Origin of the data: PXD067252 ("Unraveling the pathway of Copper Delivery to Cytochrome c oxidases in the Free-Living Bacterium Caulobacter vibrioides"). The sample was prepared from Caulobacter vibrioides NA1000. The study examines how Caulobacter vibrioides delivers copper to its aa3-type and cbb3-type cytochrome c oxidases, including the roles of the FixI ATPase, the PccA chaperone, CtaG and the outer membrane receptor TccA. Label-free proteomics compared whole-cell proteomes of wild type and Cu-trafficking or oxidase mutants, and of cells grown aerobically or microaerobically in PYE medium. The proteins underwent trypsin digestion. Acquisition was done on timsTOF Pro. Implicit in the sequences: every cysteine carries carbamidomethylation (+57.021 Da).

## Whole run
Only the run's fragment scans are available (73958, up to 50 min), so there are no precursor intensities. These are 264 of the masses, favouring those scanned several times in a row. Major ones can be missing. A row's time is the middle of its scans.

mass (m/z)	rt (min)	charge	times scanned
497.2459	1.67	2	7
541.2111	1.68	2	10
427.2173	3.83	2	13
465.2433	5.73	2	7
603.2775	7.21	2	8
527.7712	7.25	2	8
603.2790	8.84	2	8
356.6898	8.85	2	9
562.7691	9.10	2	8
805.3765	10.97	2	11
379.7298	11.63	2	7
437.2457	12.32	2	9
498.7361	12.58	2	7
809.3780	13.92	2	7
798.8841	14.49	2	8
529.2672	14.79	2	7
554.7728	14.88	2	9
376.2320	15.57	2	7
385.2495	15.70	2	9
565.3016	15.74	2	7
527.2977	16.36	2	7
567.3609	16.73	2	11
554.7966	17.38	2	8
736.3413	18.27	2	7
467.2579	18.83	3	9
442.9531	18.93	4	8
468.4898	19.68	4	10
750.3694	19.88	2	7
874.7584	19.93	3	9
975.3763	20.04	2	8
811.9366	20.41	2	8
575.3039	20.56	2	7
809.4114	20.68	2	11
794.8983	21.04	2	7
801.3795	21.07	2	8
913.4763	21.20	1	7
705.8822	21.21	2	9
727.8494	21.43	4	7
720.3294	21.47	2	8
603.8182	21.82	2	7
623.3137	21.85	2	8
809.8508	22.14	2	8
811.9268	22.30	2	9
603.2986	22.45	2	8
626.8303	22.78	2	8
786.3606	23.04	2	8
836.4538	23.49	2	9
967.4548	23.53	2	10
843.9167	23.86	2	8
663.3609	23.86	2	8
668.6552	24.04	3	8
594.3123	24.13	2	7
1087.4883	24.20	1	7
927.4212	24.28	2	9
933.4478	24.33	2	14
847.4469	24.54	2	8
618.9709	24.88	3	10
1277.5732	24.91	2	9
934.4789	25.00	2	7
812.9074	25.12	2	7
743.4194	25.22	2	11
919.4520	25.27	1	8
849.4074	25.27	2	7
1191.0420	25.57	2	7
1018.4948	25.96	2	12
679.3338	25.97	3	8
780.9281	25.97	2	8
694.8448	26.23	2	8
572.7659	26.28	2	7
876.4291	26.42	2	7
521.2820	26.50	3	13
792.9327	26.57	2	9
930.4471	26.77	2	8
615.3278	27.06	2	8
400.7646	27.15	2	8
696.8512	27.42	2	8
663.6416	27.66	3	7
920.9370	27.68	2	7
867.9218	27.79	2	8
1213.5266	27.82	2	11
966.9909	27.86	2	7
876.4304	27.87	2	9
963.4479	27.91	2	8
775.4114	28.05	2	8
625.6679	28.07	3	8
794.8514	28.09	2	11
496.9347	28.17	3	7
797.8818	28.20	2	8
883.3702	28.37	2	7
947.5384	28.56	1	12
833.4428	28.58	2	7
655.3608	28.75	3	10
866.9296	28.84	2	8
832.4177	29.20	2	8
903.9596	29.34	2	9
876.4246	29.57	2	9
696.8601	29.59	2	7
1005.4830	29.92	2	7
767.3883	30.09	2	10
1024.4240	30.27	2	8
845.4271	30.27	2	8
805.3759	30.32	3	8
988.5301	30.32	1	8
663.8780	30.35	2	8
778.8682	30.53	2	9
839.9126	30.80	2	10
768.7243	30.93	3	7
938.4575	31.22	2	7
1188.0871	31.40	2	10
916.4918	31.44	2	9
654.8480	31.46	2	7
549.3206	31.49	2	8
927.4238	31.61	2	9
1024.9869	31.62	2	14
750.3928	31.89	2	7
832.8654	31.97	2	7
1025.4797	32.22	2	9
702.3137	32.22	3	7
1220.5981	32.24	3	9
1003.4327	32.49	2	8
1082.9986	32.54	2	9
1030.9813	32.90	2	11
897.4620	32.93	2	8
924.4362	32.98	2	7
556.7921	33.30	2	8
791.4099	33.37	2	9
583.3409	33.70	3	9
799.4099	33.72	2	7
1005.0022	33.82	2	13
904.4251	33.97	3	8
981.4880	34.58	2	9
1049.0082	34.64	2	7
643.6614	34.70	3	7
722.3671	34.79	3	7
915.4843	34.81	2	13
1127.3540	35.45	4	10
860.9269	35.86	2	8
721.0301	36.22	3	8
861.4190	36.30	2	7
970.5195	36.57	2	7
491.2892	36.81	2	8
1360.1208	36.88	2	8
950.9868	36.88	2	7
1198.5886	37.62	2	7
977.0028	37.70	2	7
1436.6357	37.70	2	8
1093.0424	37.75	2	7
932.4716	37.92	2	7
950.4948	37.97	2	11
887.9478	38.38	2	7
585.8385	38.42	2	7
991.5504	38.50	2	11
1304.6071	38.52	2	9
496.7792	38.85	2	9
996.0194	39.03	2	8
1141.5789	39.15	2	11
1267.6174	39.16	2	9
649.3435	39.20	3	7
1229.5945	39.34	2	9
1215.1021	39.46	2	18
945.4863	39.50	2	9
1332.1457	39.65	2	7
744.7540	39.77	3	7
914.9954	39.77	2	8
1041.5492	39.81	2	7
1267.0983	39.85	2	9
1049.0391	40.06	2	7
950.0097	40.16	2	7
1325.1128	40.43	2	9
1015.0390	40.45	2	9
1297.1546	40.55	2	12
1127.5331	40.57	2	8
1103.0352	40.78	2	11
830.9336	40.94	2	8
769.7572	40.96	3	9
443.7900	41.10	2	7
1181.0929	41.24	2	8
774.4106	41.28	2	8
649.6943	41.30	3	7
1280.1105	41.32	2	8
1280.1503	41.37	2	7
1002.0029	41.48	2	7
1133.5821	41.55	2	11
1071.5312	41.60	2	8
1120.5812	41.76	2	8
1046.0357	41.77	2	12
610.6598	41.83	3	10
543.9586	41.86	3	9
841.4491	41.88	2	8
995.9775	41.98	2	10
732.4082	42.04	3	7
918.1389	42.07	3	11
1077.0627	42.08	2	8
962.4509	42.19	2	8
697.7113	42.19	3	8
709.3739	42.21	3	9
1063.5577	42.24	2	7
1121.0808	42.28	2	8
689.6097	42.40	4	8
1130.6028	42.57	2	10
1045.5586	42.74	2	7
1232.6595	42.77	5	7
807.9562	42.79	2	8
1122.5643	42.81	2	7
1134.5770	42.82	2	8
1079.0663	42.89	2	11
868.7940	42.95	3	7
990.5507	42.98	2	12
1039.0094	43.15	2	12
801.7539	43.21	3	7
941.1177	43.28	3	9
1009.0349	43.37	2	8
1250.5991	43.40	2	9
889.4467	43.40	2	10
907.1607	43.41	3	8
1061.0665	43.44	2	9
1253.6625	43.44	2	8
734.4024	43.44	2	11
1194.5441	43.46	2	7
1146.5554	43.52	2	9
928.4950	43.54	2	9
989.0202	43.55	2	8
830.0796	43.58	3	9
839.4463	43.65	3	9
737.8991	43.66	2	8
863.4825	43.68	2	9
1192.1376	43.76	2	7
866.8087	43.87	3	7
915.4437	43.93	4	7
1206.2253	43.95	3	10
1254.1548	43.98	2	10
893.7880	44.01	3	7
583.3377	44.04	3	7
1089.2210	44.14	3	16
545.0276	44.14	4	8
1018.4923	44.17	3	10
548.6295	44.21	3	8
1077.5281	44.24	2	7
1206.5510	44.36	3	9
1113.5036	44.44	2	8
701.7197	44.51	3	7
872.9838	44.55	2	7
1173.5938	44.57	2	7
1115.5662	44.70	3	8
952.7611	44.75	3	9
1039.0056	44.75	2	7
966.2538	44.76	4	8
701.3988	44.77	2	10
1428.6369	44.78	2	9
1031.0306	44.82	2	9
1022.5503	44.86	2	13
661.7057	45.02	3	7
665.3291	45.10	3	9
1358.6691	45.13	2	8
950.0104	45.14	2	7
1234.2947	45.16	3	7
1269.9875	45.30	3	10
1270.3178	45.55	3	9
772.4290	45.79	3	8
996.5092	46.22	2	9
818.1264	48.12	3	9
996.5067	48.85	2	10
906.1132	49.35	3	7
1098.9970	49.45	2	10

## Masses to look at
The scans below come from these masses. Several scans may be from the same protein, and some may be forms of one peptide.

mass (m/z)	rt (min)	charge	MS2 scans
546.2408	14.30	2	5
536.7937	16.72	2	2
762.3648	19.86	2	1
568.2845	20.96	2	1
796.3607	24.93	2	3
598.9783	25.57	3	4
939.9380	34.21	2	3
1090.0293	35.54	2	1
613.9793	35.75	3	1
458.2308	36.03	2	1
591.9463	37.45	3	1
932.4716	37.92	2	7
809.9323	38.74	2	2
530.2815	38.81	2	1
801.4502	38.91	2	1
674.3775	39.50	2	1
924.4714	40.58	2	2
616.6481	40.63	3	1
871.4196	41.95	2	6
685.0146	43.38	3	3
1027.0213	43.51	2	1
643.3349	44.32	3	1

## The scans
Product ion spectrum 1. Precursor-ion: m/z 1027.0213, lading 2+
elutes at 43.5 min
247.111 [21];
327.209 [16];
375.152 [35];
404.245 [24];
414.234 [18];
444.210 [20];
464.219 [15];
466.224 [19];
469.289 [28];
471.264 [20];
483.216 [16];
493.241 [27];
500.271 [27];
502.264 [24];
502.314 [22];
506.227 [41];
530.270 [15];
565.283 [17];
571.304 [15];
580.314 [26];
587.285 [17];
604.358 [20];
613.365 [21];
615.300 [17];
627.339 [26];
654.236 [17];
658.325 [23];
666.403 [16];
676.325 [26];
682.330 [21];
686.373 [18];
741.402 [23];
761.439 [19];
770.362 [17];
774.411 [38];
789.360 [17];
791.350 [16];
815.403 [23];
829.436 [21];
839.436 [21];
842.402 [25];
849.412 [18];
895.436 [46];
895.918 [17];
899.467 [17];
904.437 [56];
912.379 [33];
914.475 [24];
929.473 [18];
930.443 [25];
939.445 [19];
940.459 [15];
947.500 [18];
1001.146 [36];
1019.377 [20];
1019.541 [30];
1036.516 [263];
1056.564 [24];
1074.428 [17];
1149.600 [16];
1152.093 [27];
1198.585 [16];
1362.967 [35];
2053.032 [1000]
Proposed peptide: AFADTGLLDIPPAAHAWMR
Confidence in the match: 90%
Source protein: Threonine synthase (CCNA_03510, A0A0H3CCG0)
Labelled peaks: b5+ 506.227, b7-H2O+ 658.325, b7+ 676.325, y14++ 774.411, y7+ 842.402, b9+ 904.437, y8+ 939.445, y9+ 1036.516, y10+ 1149.600, prec+ 2053.032

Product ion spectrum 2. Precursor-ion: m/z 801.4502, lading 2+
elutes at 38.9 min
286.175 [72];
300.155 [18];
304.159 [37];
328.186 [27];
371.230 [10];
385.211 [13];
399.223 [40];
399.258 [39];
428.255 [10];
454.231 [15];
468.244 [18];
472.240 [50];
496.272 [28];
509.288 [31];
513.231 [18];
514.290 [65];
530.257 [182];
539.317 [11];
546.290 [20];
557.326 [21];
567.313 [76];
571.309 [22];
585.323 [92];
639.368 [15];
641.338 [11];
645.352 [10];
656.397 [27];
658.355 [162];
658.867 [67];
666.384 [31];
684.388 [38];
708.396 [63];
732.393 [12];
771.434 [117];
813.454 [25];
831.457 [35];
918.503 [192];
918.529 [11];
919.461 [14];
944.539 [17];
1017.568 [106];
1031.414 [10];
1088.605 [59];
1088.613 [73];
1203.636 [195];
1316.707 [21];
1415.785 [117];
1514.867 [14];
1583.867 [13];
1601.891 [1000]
Proposed peptide: SVVLDAVFLKPEER
Confidence in the match: 99%
Source protein: Gluconate kinase (CCNA_00968, A0A0H3C6T3)
Labelled peaks: b3+ 286.175, LDA internal 300.155, y2+ 304.159, VLD internal 328.186, VLDA internal 399.223, b4+ 399.258, b5-H2O+ 496.272, y8++ 509.288, y4-NH3+ 513.231, b5+ 514.290, y4+ 530.257, a6+ 557.326, b6-H2O+ 567.313, b6+ 585.323, a7+ 656.397, y5+ 658.355, y11++ 658.867, b7-H2O+ 666.384, b7+ 684.388, y12++ 708.396, y6+ 771.434, b8-H2O+ 813.454, b8+ 831.457, y7+ 918.503, b9+ 944.539, y8+ 1017.568, y9+ 1088.613, y10+ 1203.636, y11+ 1316.707, y12+ 1415.785, y13+ 1514.867, prec+ 1601.891

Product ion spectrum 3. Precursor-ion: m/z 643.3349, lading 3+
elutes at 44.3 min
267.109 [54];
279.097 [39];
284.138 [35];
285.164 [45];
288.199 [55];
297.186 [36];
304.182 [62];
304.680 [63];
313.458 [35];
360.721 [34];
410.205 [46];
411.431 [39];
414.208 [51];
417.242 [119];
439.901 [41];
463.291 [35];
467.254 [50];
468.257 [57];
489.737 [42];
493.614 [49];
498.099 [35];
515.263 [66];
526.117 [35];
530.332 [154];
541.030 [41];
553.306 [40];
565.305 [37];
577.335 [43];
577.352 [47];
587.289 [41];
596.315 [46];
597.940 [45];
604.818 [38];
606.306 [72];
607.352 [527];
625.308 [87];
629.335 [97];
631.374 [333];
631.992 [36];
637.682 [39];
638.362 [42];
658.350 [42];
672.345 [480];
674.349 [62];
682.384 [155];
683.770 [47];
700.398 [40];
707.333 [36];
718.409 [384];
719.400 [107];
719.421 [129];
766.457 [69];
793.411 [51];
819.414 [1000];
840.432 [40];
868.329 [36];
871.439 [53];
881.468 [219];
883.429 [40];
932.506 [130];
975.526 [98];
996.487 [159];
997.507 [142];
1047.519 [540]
Proposed peptide: RPVDFGFLDYSTLELR
Confidence in the match: 99%
Source protein: Gluconate kinase (CCNA_00968, A0A0H3C6T3)
Labelled peaks: DY internal 279.097, y2+ 288.199, b7++ 410.205, y3+ 417.242, b4+ 468.257, b9-H2O++ 515.263, y4+ 530.332, y5+ 631.374, b6+ 672.345, y6-H2O+ 700.398, y6+ 718.409, b7+ 819.414, y7+ 881.468, b8+ 932.506, y8+ 996.487, b9+ 1047.519

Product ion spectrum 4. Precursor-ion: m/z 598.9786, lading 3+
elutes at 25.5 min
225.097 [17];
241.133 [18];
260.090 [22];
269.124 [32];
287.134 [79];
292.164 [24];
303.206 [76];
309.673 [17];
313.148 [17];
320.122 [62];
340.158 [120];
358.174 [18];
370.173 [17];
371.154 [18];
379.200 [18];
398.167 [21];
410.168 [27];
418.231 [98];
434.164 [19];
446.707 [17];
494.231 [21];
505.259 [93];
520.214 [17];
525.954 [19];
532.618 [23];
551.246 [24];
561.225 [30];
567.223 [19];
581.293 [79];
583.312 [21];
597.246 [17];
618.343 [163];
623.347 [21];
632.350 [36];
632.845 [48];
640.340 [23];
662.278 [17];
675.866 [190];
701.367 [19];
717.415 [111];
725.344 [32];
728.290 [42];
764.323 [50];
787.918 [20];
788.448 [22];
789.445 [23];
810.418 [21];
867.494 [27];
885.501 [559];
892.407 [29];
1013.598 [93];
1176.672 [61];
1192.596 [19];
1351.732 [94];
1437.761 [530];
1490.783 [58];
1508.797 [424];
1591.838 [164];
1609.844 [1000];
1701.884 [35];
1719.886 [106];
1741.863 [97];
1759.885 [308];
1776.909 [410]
Proposed peptide: unassigned

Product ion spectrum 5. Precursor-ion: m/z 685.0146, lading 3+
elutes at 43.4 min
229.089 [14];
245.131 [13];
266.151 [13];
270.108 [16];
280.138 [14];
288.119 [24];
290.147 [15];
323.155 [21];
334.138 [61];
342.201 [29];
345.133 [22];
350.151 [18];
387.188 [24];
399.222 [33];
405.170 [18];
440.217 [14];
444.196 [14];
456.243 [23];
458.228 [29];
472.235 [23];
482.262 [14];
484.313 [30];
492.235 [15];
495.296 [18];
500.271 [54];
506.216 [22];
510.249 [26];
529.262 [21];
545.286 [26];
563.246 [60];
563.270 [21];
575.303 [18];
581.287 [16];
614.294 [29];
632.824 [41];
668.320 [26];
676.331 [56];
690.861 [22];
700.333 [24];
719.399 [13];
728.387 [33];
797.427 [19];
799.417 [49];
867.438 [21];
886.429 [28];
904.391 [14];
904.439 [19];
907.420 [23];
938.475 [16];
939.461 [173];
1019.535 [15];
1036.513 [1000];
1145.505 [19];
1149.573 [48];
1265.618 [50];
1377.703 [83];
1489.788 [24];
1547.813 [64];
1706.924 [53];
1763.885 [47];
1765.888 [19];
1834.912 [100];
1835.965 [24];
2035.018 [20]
The same neutral mass as scan 1, in a different charge state and at about the same time. Recurring here: that scan's b5+, b7+, b9+, y8+ and y9+.
Proposed peptide: AFADTGLLDIPPAAHAWMR
Confidence in the match: 99%
Source protein: Threonine synthase (CCNA_03510, A0A0H3CCG0)
Labelled peaks: PPA internal 266.151, ADT-H2O internal 270.108, AAH internal 280.138, ADT internal 288.119, b3+ 290.147, FAD internal 334.138, LLD internal 342.201, DTGL internal 387.188, GLLD internal 399.222, b4+ 405.170, y3+ 492.235, b5+ 506.216, y9-NH3++ 510.249, PPAAHA internal 545.286, b6+ 563.246, y4+ 563.270, y10++ 575.303, y11++ 632.824, b7+ 676.331, y5+ 700.333, b9-H2O+ 886.429, b9+ 904.439, y8+ 939.461, y9+ 1036.513, y12+ 1377.703, y14+ 1547.813, y16+ 1763.885, y17+ 1834.912

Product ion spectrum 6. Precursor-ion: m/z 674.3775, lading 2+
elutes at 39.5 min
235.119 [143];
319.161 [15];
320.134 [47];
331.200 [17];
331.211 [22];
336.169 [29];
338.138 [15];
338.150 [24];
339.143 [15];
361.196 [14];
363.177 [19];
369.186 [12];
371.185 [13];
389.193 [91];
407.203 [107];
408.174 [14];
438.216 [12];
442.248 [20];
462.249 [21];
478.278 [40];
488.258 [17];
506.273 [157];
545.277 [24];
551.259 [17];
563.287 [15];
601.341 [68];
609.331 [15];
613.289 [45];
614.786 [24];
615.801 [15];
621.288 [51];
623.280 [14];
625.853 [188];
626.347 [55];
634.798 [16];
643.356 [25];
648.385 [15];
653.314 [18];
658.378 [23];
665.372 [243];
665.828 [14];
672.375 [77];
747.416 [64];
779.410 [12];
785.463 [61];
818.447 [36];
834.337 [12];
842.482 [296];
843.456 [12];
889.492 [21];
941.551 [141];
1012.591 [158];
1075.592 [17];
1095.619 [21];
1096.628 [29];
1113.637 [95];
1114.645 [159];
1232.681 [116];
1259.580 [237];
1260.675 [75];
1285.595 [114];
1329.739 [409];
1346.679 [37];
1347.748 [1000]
Proposed peptide: PHTAVGLAAAQGVR
Confidence in the match: 99%
Source protein: Threonine synthase (CCNA_03510, A0A0H3CCG0)
Labelled peaks: b2+ 235.119, y3+ 331.211, b3+ 336.169, b4-H2O+ 389.193, b4+ 407.203, a5+ 478.278, b5-H2O+ 488.258, b5+ 506.273, y6+ 601.341, y13++ 625.853, prec-H2O++ 665.372, y7+ 672.375, b8+ 747.416, y8+ 785.463, b9+ 818.447, y9+ 842.482, b10+ 889.492, y10+ 941.551, y11+ 1012.591, y12-H2O+ 1095.619, y12+ 1113.637, y13-H2O+ 1232.681, prec+ 1347.748

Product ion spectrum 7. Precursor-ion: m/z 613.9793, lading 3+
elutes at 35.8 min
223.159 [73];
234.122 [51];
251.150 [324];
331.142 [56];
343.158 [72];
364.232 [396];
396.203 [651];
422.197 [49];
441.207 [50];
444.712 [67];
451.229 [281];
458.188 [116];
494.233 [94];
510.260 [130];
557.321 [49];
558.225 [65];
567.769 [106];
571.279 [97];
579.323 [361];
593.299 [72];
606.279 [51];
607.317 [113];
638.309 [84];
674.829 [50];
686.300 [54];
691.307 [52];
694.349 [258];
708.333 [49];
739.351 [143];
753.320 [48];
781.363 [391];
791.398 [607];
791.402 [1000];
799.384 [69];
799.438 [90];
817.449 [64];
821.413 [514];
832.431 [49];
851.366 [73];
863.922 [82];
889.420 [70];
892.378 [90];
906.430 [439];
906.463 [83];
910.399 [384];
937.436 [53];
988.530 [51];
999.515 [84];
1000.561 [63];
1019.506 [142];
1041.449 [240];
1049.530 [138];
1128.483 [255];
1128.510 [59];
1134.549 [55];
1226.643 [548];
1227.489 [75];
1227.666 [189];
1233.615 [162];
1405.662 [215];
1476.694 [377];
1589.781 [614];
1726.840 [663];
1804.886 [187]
Proposed peptide: LHLAGDVDIDPDKFER
Confidence in the match: 99%
Source protein: Peptidyl-dipeptidase DCP (CCNA_03816, A0A0H3CG38)
Labelled peaks: a2+ 223.159, b2+ 251.150, AGDV internal 343.158, b3+ 364.232, y6++ 396.203, y7-H2O++ 444.712, y3+ 451.229, y8++ 510.260, y9++ 567.769, y4+ 579.323, b6+ 607.317, y11++ 674.829, y5+ 694.349, y6+ 791.402, b8+ 821.413, y15++ 863.922, y7+ 906.430, y8+ 1019.506, b10+ 1049.530, y9+ 1134.549, y10+ 1233.615, y12+ 1405.662, y13+ 1476.694, y14+ 1589.781, y15+ 1726.840
Likely interfering peptide: VSMEGSEWFR (2+, m/z 614.28): y6+ 781.363, y7+ 910.399, y8+ 1041.449, y9+ 1128.483

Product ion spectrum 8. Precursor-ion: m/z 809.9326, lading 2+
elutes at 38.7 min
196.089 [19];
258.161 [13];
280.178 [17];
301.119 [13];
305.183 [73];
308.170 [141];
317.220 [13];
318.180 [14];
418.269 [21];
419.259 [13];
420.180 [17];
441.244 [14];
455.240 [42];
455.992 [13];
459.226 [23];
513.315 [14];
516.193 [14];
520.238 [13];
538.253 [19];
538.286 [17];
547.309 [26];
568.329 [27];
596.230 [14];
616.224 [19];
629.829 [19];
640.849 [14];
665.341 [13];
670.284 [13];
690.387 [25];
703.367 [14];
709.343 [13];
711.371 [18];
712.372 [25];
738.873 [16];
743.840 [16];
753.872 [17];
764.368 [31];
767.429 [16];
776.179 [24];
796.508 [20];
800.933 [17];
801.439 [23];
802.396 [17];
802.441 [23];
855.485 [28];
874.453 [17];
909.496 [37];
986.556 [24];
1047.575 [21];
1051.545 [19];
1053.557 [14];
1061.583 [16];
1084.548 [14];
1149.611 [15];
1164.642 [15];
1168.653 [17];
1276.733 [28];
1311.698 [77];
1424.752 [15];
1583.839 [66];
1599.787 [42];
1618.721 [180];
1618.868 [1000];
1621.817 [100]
Proposed peptide: GHIFLNNIYELTGK
Confidence in the match: 99%
Source protein: Protein tyrosine phosphatase (CCNA_03050, A0A0H3CC46)
Labelled peaks: a3+ 280.178, y3+ 305.183, b3+ 308.170, y4+ 418.269, b4+ 455.240, y5+ 547.309, b5+ 568.329, b6-NH3+ 665.341, prec-H2O++ 800.933, prec-H2O++ 13C 801.439, b8+ 909.496, y9+ 1051.545, y10+ 1164.642, y11+ 1311.698, prec+ 1618.868

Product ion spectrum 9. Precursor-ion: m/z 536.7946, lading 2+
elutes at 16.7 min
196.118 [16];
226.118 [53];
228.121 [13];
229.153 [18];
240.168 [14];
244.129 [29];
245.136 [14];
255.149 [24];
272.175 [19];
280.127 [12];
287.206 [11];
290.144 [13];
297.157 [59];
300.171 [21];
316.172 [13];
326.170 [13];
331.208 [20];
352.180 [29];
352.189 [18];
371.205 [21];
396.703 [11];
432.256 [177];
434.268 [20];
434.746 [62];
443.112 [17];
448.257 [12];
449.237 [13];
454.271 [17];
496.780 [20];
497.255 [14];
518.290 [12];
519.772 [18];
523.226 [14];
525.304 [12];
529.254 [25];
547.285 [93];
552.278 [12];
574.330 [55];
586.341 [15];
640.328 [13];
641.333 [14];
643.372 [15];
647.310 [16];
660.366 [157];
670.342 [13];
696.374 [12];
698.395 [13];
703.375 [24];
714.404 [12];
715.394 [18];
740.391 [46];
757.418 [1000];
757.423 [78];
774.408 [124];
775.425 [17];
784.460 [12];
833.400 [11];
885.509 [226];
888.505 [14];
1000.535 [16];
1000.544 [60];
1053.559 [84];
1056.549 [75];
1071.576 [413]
Proposed peptide: unknown
Seems to contain ions of: ADKPLDTGVR (2+, m/z 536.29): y3+ 331.208, y4+ 432.256, b5+ 525.304, y5+ 547.285, b6+ 640.328, y6+ 660.366, y7+ 757.418, y9+ 1000.544

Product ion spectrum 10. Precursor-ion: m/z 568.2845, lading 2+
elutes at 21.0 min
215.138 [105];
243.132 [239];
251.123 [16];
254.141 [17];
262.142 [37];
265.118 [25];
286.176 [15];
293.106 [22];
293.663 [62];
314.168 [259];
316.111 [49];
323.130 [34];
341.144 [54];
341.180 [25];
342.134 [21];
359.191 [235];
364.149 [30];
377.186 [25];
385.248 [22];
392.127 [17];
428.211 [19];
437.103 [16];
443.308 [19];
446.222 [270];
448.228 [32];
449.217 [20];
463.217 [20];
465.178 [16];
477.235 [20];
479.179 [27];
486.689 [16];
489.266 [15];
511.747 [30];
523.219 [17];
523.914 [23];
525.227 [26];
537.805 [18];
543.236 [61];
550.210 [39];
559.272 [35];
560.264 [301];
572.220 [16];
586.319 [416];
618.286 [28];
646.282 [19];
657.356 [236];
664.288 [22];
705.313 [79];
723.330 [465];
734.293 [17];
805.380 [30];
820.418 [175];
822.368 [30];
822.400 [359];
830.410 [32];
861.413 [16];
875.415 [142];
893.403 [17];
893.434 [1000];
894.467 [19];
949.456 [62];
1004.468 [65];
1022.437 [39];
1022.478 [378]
Proposed peptide: IEAVYNSPDK
Confidence in the match: 99%
Source protein: Peptidyl-dipeptidase DCP (CCNA_03816, A0A0H3CG38)
Labelled peaks: a2+ 215.138, b2+ 243.132, y2+ 262.142, a3+ 286.176, b3+ 314.168, y3-H2O+ 341.180, y3+ 359.191, y4-H2O+ 428.211, y4+ 446.222, EAVY internal 463.217, y9++ 511.747, y5-NH3+ 543.236, prec-H2O++ 559.272, y5+ 560.264, y6-H2O+ 705.313, y6+ 723.330, y7-NH3+ 805.380, y7+ 822.400, y8-H2O+ 875.415, y8+ 893.434, y9-H2O+ 1004.468, y9+ 1022.478
Likely interfering peptide: DAEYAPGADVK (2+, m/z 568.27): b3+ 316.111, b4+ 479.179, y5+ 489.266, b5+ 550.210, y6+ 586.319, y7+ 657.356, y8+ 820.418, y9+ 949.456

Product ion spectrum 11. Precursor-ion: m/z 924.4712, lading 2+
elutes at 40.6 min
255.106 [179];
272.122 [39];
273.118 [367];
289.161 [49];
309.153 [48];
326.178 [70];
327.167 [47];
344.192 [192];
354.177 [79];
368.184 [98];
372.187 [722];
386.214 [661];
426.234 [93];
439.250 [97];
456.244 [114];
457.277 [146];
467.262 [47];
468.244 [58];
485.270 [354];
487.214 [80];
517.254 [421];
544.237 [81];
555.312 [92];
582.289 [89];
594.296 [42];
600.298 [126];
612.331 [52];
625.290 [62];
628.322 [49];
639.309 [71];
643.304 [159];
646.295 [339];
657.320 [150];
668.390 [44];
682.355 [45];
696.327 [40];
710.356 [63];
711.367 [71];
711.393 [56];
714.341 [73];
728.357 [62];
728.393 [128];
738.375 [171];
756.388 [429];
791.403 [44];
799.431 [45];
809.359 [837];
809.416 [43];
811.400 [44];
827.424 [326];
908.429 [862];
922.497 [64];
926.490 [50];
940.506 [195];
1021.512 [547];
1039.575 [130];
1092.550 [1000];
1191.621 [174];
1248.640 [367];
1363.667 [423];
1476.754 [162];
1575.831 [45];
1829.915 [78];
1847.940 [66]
Proposed peptide: GSQVIDGVAIVYEMPGGR
Confidence in the match: 99%
Source protein: Uncharacterized protein (CCNA_00895, A0A0H3C6K5)
Labelled peaks: b3-H2O+ 255.106, DGV internal 272.122, b3+ 273.118, y3+ 289.161, a4+ 344.192, b4-H2O+ 354.177, b4+ 372.187, y4+ 386.214, QVID internal 456.244, a5+ 457.277, b5-H2O+ 467.262, b5-NH3+ 468.244, b5+ 485.270, y5+ 517.254, b6-H2O+ 582.289, b6+ 600.298, b7-H2O+ 639.309, y6+ 646.295, b7+ 657.320, a8+ 728.393, b8-H2O+ 738.375, b8+ 756.388, a9+ 799.431, y7+ 809.359, b9-H2O+ 809.416, b9+ 827.424, y8+ 908.429, b10-H2O+ 922.497, b10+ 940.506, y9+ 1021.512, b11+ 1039.575, y10+ 1092.550, y11+ 1191.621, y12+ 1248.640, y13+ 1363.667, y14+ 1476.754, y15+ 1575.831, prec+ 1847.940

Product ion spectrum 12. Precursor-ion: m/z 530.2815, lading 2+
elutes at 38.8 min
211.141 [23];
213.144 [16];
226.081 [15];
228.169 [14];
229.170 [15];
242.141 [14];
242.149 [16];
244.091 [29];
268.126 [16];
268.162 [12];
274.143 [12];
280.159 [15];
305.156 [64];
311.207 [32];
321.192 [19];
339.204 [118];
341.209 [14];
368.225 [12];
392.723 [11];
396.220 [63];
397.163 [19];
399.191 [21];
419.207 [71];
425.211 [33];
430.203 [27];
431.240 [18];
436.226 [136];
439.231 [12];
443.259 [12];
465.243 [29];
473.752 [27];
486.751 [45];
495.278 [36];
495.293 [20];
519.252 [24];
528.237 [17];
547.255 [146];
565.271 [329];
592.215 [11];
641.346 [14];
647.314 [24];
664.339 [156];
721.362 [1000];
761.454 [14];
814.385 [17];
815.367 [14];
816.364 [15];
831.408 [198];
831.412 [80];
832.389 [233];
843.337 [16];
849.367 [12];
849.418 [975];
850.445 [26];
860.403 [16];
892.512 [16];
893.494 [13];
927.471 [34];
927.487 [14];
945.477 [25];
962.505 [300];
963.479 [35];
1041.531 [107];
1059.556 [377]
Proposed peptide: PLQGVENFR
Confidence in the match: 99%
Source protein: Protein tyrosine phosphatase (CCNA_03050, A0A0H3CC46)
Labelled peaks: b2+ 211.141, EN-H2O internal 226.081, LQ internal 242.149, EN internal 244.091, y2-NH3+ 305.156, a3+ 311.207, b3-H2O+ 321.192, b3+ 339.204, a4+ 368.225, b4+ 396.220, y3-NH3+ 419.207, y7++ 425.211, y3+ 436.226, b5+ 495.293, y4-H2O+ 547.255, y4+ 565.271, y5-NH3+ 647.314, y5+ 664.339, y6+ 721.362, y7-H2O+ 831.412, y7-NH3+ 832.389, y7+ 849.418, y8-NH3+ 945.477, y8+ 962.505, prec+ 1059.556

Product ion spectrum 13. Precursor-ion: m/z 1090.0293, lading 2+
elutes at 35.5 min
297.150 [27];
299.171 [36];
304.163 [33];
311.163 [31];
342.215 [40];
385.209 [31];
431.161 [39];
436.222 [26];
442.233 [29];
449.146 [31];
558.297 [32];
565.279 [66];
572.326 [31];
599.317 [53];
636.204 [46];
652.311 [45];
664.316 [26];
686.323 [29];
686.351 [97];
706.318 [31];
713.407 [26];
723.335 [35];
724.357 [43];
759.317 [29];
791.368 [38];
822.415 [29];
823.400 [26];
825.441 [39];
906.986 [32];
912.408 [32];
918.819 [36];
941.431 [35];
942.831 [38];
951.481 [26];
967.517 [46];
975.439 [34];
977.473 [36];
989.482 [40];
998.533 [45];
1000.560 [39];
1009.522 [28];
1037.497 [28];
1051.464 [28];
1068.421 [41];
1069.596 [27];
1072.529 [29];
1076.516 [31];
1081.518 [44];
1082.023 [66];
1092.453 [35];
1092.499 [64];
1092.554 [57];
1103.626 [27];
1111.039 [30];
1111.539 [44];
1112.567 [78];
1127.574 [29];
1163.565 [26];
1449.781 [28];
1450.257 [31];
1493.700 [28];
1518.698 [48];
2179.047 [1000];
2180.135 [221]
Proposed peptide: GAVAATQSPAM[Oxidation]DIQVASNFER
Confidence in the match: 90%
Source protein: Threonine synthase (CCNA_03510, A0A0H3CCG0)
Labelled peaks: b4+ 299.171, y2+ 304.163, y4+ 565.279, b7+ 599.317, y5+ 652.311, b8+ 686.351, y6-NH3+ 706.318, y6+ 723.335, y7+ 822.415, prec-NH3++ 1081.518, prec-NH3++ 13C 1082.023, y13+ 1493.700, prec+ 2179.047

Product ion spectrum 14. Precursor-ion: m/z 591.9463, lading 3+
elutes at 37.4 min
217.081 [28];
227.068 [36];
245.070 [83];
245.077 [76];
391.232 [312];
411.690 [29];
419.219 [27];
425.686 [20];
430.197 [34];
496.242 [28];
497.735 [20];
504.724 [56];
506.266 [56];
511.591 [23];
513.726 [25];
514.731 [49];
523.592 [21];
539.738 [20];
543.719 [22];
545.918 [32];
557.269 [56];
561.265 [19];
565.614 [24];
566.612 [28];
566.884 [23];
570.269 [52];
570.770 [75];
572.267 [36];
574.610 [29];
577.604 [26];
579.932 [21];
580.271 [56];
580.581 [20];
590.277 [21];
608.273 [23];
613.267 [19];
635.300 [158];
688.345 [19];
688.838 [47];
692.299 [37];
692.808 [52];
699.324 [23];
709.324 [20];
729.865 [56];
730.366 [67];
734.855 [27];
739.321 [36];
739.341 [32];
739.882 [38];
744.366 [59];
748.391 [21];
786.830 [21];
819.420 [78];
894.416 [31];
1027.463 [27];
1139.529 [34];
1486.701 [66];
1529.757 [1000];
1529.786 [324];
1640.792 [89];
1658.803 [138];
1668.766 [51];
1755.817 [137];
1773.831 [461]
Proposed peptide: DEAT[Dehydrated]GDRLDALEDPFK
Confidence in the match: 85%
Other contenders: other (15%)
Source protein: Succinate dehydrogenase iron-sulfur subunit (CCNA_03641, A0A0H3CC40)
Labelled peaks: a2+ 217.081, b2-H2O+ 227.068, b2+ 245.077, y3+ 391.232, b8-H2O++ 411.690, b10-H2O++ 504.724, y4+ 506.266, b10++ 513.726, b11-H2O++ 561.265, b11++ 570.269, y5+ 635.300, y12++ 688.345, b13++ 692.299, y13++ 729.865, y6-H2O+ 730.366, y6+ 748.391, y7+ 819.420, b11+ 1139.529, y14+ 1529.757, y15-H2O+ 1640.792, y15+ 1658.803, prec+ 1773.831

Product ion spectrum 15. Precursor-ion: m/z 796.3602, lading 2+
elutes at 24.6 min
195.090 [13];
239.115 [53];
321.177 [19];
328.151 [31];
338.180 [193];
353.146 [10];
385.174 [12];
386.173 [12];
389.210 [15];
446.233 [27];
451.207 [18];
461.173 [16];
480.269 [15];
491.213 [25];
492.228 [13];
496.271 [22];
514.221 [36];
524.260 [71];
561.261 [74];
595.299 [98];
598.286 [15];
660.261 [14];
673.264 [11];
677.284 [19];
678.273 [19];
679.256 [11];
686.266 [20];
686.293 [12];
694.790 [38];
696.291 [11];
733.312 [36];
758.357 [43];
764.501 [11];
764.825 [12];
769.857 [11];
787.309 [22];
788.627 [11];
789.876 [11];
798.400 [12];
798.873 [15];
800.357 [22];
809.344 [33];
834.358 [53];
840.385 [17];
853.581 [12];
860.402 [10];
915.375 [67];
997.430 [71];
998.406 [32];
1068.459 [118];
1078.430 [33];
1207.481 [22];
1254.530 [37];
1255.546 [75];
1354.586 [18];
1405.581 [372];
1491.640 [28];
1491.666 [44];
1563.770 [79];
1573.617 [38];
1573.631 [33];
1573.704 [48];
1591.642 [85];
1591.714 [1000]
Proposed peptide: THVWAYTGDDEAAR
Confidence in the match: 99%
Source protein: Gluconate kinase (CCNA_00968, A0A0H3C6T3)
Labelled peaks: b2+ 239.115, b3+ 338.180, y4+ 446.233, b4+ 524.260, y5+ 561.261, b5+ 595.299, y7+ 733.312, b6+ 758.357, y8+ 834.358, y9+ 997.430, y10+ 1068.459, y11+ 1254.530, prec+ 1591.714

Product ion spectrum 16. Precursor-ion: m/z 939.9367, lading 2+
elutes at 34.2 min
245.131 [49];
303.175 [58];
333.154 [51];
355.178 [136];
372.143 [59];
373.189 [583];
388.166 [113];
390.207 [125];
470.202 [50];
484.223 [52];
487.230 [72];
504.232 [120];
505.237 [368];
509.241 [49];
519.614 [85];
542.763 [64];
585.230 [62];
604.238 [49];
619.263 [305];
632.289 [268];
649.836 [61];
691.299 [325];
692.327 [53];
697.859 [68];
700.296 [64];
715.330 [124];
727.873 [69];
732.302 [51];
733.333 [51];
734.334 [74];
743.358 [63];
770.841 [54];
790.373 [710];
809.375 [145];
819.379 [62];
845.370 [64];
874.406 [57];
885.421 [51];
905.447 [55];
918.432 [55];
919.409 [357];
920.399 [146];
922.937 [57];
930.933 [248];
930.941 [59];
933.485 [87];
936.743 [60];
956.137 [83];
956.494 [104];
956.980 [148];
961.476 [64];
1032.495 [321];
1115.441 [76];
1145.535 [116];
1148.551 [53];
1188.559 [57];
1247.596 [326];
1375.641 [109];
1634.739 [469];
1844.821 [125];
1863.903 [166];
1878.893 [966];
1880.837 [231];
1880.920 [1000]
Proposed peptide: no confident match
Seems to contain ions of: MIQMQTNLEVADNSGAR (2+, m/z 939.44): b2+ 245.131, y3+ 303.175, b3+ 373.189, y4+ 390.207, b4+ 504.232, b5+ 632.289, b6+ 733.333, y9+ 918.432

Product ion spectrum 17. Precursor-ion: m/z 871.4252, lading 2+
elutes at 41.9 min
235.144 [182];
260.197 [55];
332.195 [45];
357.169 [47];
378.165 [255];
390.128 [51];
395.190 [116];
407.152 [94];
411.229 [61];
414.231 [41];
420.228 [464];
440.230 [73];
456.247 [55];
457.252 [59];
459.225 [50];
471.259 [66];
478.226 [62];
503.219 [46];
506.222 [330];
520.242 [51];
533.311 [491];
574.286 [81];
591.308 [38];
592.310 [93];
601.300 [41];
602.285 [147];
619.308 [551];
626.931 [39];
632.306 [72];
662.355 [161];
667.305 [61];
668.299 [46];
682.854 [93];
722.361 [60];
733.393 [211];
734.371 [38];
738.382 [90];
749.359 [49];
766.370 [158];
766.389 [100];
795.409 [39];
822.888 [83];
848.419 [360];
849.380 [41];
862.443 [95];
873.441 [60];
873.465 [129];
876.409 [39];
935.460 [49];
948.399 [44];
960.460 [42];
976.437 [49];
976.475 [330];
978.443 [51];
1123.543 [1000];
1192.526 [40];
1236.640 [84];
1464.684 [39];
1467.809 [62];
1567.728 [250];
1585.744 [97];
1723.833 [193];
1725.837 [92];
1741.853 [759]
Proposed peptide: VYDQLFQDAELCLK
Confidence in the match: 99%
Source protein: Gluconate kinase (CCNA_00968, A0A0H3C6T3)
Labelled peaks: a2+ 235.144, y2+ 260.197, b3+ 378.165, y3+ 420.228, a4+ 478.226, b4+ 506.222, YDQL internal 520.242, y4+ 533.311, b5-H2O+ 601.300, b5-NH3+ 602.285, b5+ 619.308, y5+ 662.355, y11++ 682.854, y6+ 733.393, a6+ 738.382, b6-NH3+ 749.359, b6+ 766.370, y7+ 848.419, y8+ 976.475, y9+ 1123.543, b10-NH3+ 1192.526, y10+ 1236.640, prec+ 1741.853

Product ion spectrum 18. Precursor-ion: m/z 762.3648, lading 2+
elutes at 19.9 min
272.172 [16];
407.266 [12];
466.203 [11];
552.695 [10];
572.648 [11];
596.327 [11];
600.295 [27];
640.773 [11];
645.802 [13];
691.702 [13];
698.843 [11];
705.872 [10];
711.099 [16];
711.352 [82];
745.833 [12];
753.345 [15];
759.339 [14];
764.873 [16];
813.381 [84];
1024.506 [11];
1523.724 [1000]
Proposed peptide: IYRYDPESGGNPR
Confidence in the match: 90%
Source protein: Succinate dehydrogenase iron-sulfur subunit (CCNA_03641, A0A0H3CC40)
Labelled peaks: y2+ 272.172, b4+ 596.327, b5+ 711.352, y8+ 813.381, prec+ 1523.724

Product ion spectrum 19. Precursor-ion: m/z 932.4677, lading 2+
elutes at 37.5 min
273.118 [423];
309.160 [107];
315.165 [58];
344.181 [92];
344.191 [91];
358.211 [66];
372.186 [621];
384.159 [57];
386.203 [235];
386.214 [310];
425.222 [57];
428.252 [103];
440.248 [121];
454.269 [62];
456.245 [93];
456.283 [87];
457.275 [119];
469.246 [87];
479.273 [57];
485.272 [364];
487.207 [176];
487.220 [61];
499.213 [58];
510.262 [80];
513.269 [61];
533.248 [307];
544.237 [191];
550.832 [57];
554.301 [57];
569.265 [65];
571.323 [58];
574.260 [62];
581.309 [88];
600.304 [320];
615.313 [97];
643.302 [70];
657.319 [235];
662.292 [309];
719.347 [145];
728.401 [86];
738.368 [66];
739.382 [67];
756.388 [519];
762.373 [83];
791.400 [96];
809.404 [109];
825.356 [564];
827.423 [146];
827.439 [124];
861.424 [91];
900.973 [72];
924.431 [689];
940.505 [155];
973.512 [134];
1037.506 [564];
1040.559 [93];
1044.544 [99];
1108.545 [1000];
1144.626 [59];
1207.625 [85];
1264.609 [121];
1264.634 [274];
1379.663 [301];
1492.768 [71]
Relative to scan 11, the neutral mass is about 15.99 Da heavier. The peaks in common include that scan's b4+, b5+, b6+, b7+, b8+, b9+, b10+ and y4+. Moved by the same mass: scan 11's y5+ to 533.248, y6+ to 662.292, y7+ to 825.356, y8+ to 924.431, y9+ to 1037.506.
Proposed peptide: GSQVIDGVAIVYEM[Oxidation]PGGR
Confidence in the match: 99%
Source protein: Uncharacterized protein (CCNA_00895, A0A0H3C6K5)
Labelled peaks: b3+ 273.118, SQV internal 315.165, a4+ 344.191, b4+ 372.186, y4+ 386.214, SQVI internal 428.252, QVID internal 456.245, a5+ 457.275, b5+ 485.272, y5+ 533.248, b6+ 600.304, b7+ 657.319, y6+ 662.292, b8+ 756.388, y7+ 825.356, b9+ 827.423, y8+ 924.431, b10+ 940.505, y9-CH4SO+ 973.512, y9+ 1037.506, y10-CH4SO+ 1044.544, y10+ 1108.545, y11+ 1207.625, y12+ 1264.634, y13+ 1379.663

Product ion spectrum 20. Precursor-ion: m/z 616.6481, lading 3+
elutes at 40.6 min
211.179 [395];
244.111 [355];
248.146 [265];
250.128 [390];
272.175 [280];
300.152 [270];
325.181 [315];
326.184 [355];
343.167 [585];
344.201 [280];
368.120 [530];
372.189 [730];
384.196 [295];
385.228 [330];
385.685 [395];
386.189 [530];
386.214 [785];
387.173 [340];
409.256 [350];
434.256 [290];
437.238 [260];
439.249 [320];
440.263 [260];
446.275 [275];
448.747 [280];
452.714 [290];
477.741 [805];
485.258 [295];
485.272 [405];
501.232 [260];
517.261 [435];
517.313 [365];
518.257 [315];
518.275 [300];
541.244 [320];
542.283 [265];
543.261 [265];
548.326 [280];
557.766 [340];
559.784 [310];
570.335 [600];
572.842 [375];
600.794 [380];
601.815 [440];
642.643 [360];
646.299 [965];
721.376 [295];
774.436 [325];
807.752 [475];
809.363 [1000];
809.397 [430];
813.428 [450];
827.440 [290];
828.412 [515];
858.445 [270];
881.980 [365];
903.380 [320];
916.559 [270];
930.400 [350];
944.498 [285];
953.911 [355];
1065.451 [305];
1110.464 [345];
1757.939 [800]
The same neutral mass as scan 11, in a different charge state and at about the same time. The peaks in common include that scan's b4+, b5+, b9+, y4+, y5+, y6+ and y7+.
Proposed peptide: GSQVIDGVAIVYEMPGGR
Confidence in the match: 90%
Source protein: Uncharacterized protein (CCNA_00895, A0A0H3C6K5)
Labelled peaks: b4+ 372.189, y4+ 386.214, b5+ 485.272, y5+ 517.261, y6+ 646.299, y7+ 809.363, b9+ 827.440

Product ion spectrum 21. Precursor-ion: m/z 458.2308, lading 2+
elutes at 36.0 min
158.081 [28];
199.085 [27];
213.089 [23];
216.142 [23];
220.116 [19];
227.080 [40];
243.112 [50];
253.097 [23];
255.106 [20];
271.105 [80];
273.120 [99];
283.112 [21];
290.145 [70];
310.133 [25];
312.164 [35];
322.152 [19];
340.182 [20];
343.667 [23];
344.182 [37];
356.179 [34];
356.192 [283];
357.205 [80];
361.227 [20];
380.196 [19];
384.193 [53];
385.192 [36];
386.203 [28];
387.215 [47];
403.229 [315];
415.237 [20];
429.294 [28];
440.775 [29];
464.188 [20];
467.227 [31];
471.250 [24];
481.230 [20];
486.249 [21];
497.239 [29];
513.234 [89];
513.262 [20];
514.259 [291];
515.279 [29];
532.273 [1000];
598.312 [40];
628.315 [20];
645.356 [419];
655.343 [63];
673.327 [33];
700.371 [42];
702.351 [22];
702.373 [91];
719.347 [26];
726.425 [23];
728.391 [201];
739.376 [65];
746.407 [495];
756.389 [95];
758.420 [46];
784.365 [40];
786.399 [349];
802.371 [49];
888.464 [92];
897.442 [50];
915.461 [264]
Proposed peptide: no confident match

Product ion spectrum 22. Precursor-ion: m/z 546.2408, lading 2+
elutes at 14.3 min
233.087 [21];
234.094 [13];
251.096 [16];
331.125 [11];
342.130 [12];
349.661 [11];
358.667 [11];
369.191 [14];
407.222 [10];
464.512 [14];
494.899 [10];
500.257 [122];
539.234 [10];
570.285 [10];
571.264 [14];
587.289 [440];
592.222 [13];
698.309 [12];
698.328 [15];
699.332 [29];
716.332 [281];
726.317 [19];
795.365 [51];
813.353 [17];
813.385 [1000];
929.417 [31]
Proposed peptide: YDPESGGNPR
Confidence in the match: 90%
Source protein: Succinate dehydrogenase iron-sulfur subunit (CCNA_03641, A0A0H3CC40)
Labelled peaks: ESGG internal 331.125, DPE internal 342.130, y7-H2O++ 349.661, y7++ 358.667, y3-NH3+ 369.191, y5+ 500.257, y6+ 587.289, b5+ 592.222, y7+ 716.332, y8+ 813.385

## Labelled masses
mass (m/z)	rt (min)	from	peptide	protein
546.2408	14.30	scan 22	YDPESGGNPR	Succinate dehydrogenase iron-sulfur subunit (A0A0H3CC40)
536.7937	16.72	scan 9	unlabelled	-
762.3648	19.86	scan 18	IYRYDPESGGNPR	Succinate dehydrogenase iron-sulfur subunit (A0A0H3CC40)
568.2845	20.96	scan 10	IEAVYNSPDK	Peptidyl-dipeptidase DCP (A0A0H3CG38)
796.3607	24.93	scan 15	THVWAYTGDDEAAR	Gluconate kinase (A0A0H3C6T3)
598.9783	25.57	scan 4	unlabelled	-
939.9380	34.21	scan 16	unlabelled	-
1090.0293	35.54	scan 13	GAVAATQSPAM[Oxidation]DIQVASNFER	Threonine synthase (A0A0H3CCG0)
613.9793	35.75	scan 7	LHLAGDVDIDPDKFER	Peptidyl-dipeptidase DCP (A0A0H3CG38)
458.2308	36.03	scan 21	unlabelled	-
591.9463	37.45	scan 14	DEAT[Dehydrated]GDRLDALEDPFK	Succinate dehydrogenase iron-sulfur subunit (A0A0H3CC40)
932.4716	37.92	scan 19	GSQVIDGVAIVYEM[Oxidation]PGGR	Uncharacterized protein (A0A0H3C6K5)
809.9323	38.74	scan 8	GHIFLNNIYELTGK	Protein tyrosine phosphatase (A0A0H3CC46)
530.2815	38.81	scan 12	PLQGVENFR	Protein tyrosine phosphatase (A0A0H3CC46)
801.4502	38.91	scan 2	SVVLDAVFLKPEER	Gluconate kinase (A0A0H3C6T3)
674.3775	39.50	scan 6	PHTAVGLAAAQGVR	Threonine synthase (A0A0H3CCG0)
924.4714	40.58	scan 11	GSQVIDGVAIVYEMPGGR	Uncharacterized protein (A0A0H3C6K5)
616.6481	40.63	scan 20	GSQVIDGVAIVYEMPGGR	Uncharacterized protein (A0A0H3C6K5)
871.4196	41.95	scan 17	VYDQLFQDAELCLK	Gluconate kinase (A0A0H3C6T3)
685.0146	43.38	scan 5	AFADTGLLDIPPAAHAWMR	Threonine synthase (A0A0H3CCG0)
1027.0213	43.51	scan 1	AFADTGLLDIPPAAHAWMR	Threonine synthase (A0A0H3CCG0)
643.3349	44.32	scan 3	RPVDFGFLDYSTLELR	Gluconate kinase (A0A0H3C6T3)

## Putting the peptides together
- Scans 1, 5, 6 and 13: 3 peptides of Threonine synthase (CCNA_03510, A0A0H3CCG0). These scans cover residues 298-318, 337-355 and 385-398 of its 465 residues.
- Scans 2, 3, 15 and 17: 4 peptides of Gluconate kinase (CCNA_00968, A0A0H3C6T3). These scans cover residues 44-59, 298-311, 390-403 and 407-420 of its 499 residues.
- Scans 7 and 10: 2 peptides of Peptidyl-dipeptidase DCP (CCNA_03816, A0A0H3CG38). These scans cover residues 142-151 and 584-599 of its 708 residues.
- Scans 8 and 12: 2 peptides of Protein tyrosine phosphatase (CCNA_03050, A0A0H3CC46). These scans cover residues 6-14 and 188-201 of its 257 residues.
- Scans 14, 18 and 22: 3 peptides of Succinate dehydrogenase iron-sulfur subunit (CCNA_03641, A0A0H3CC40). These scans cover residues 32-44 and 209-224 of its 260 residues.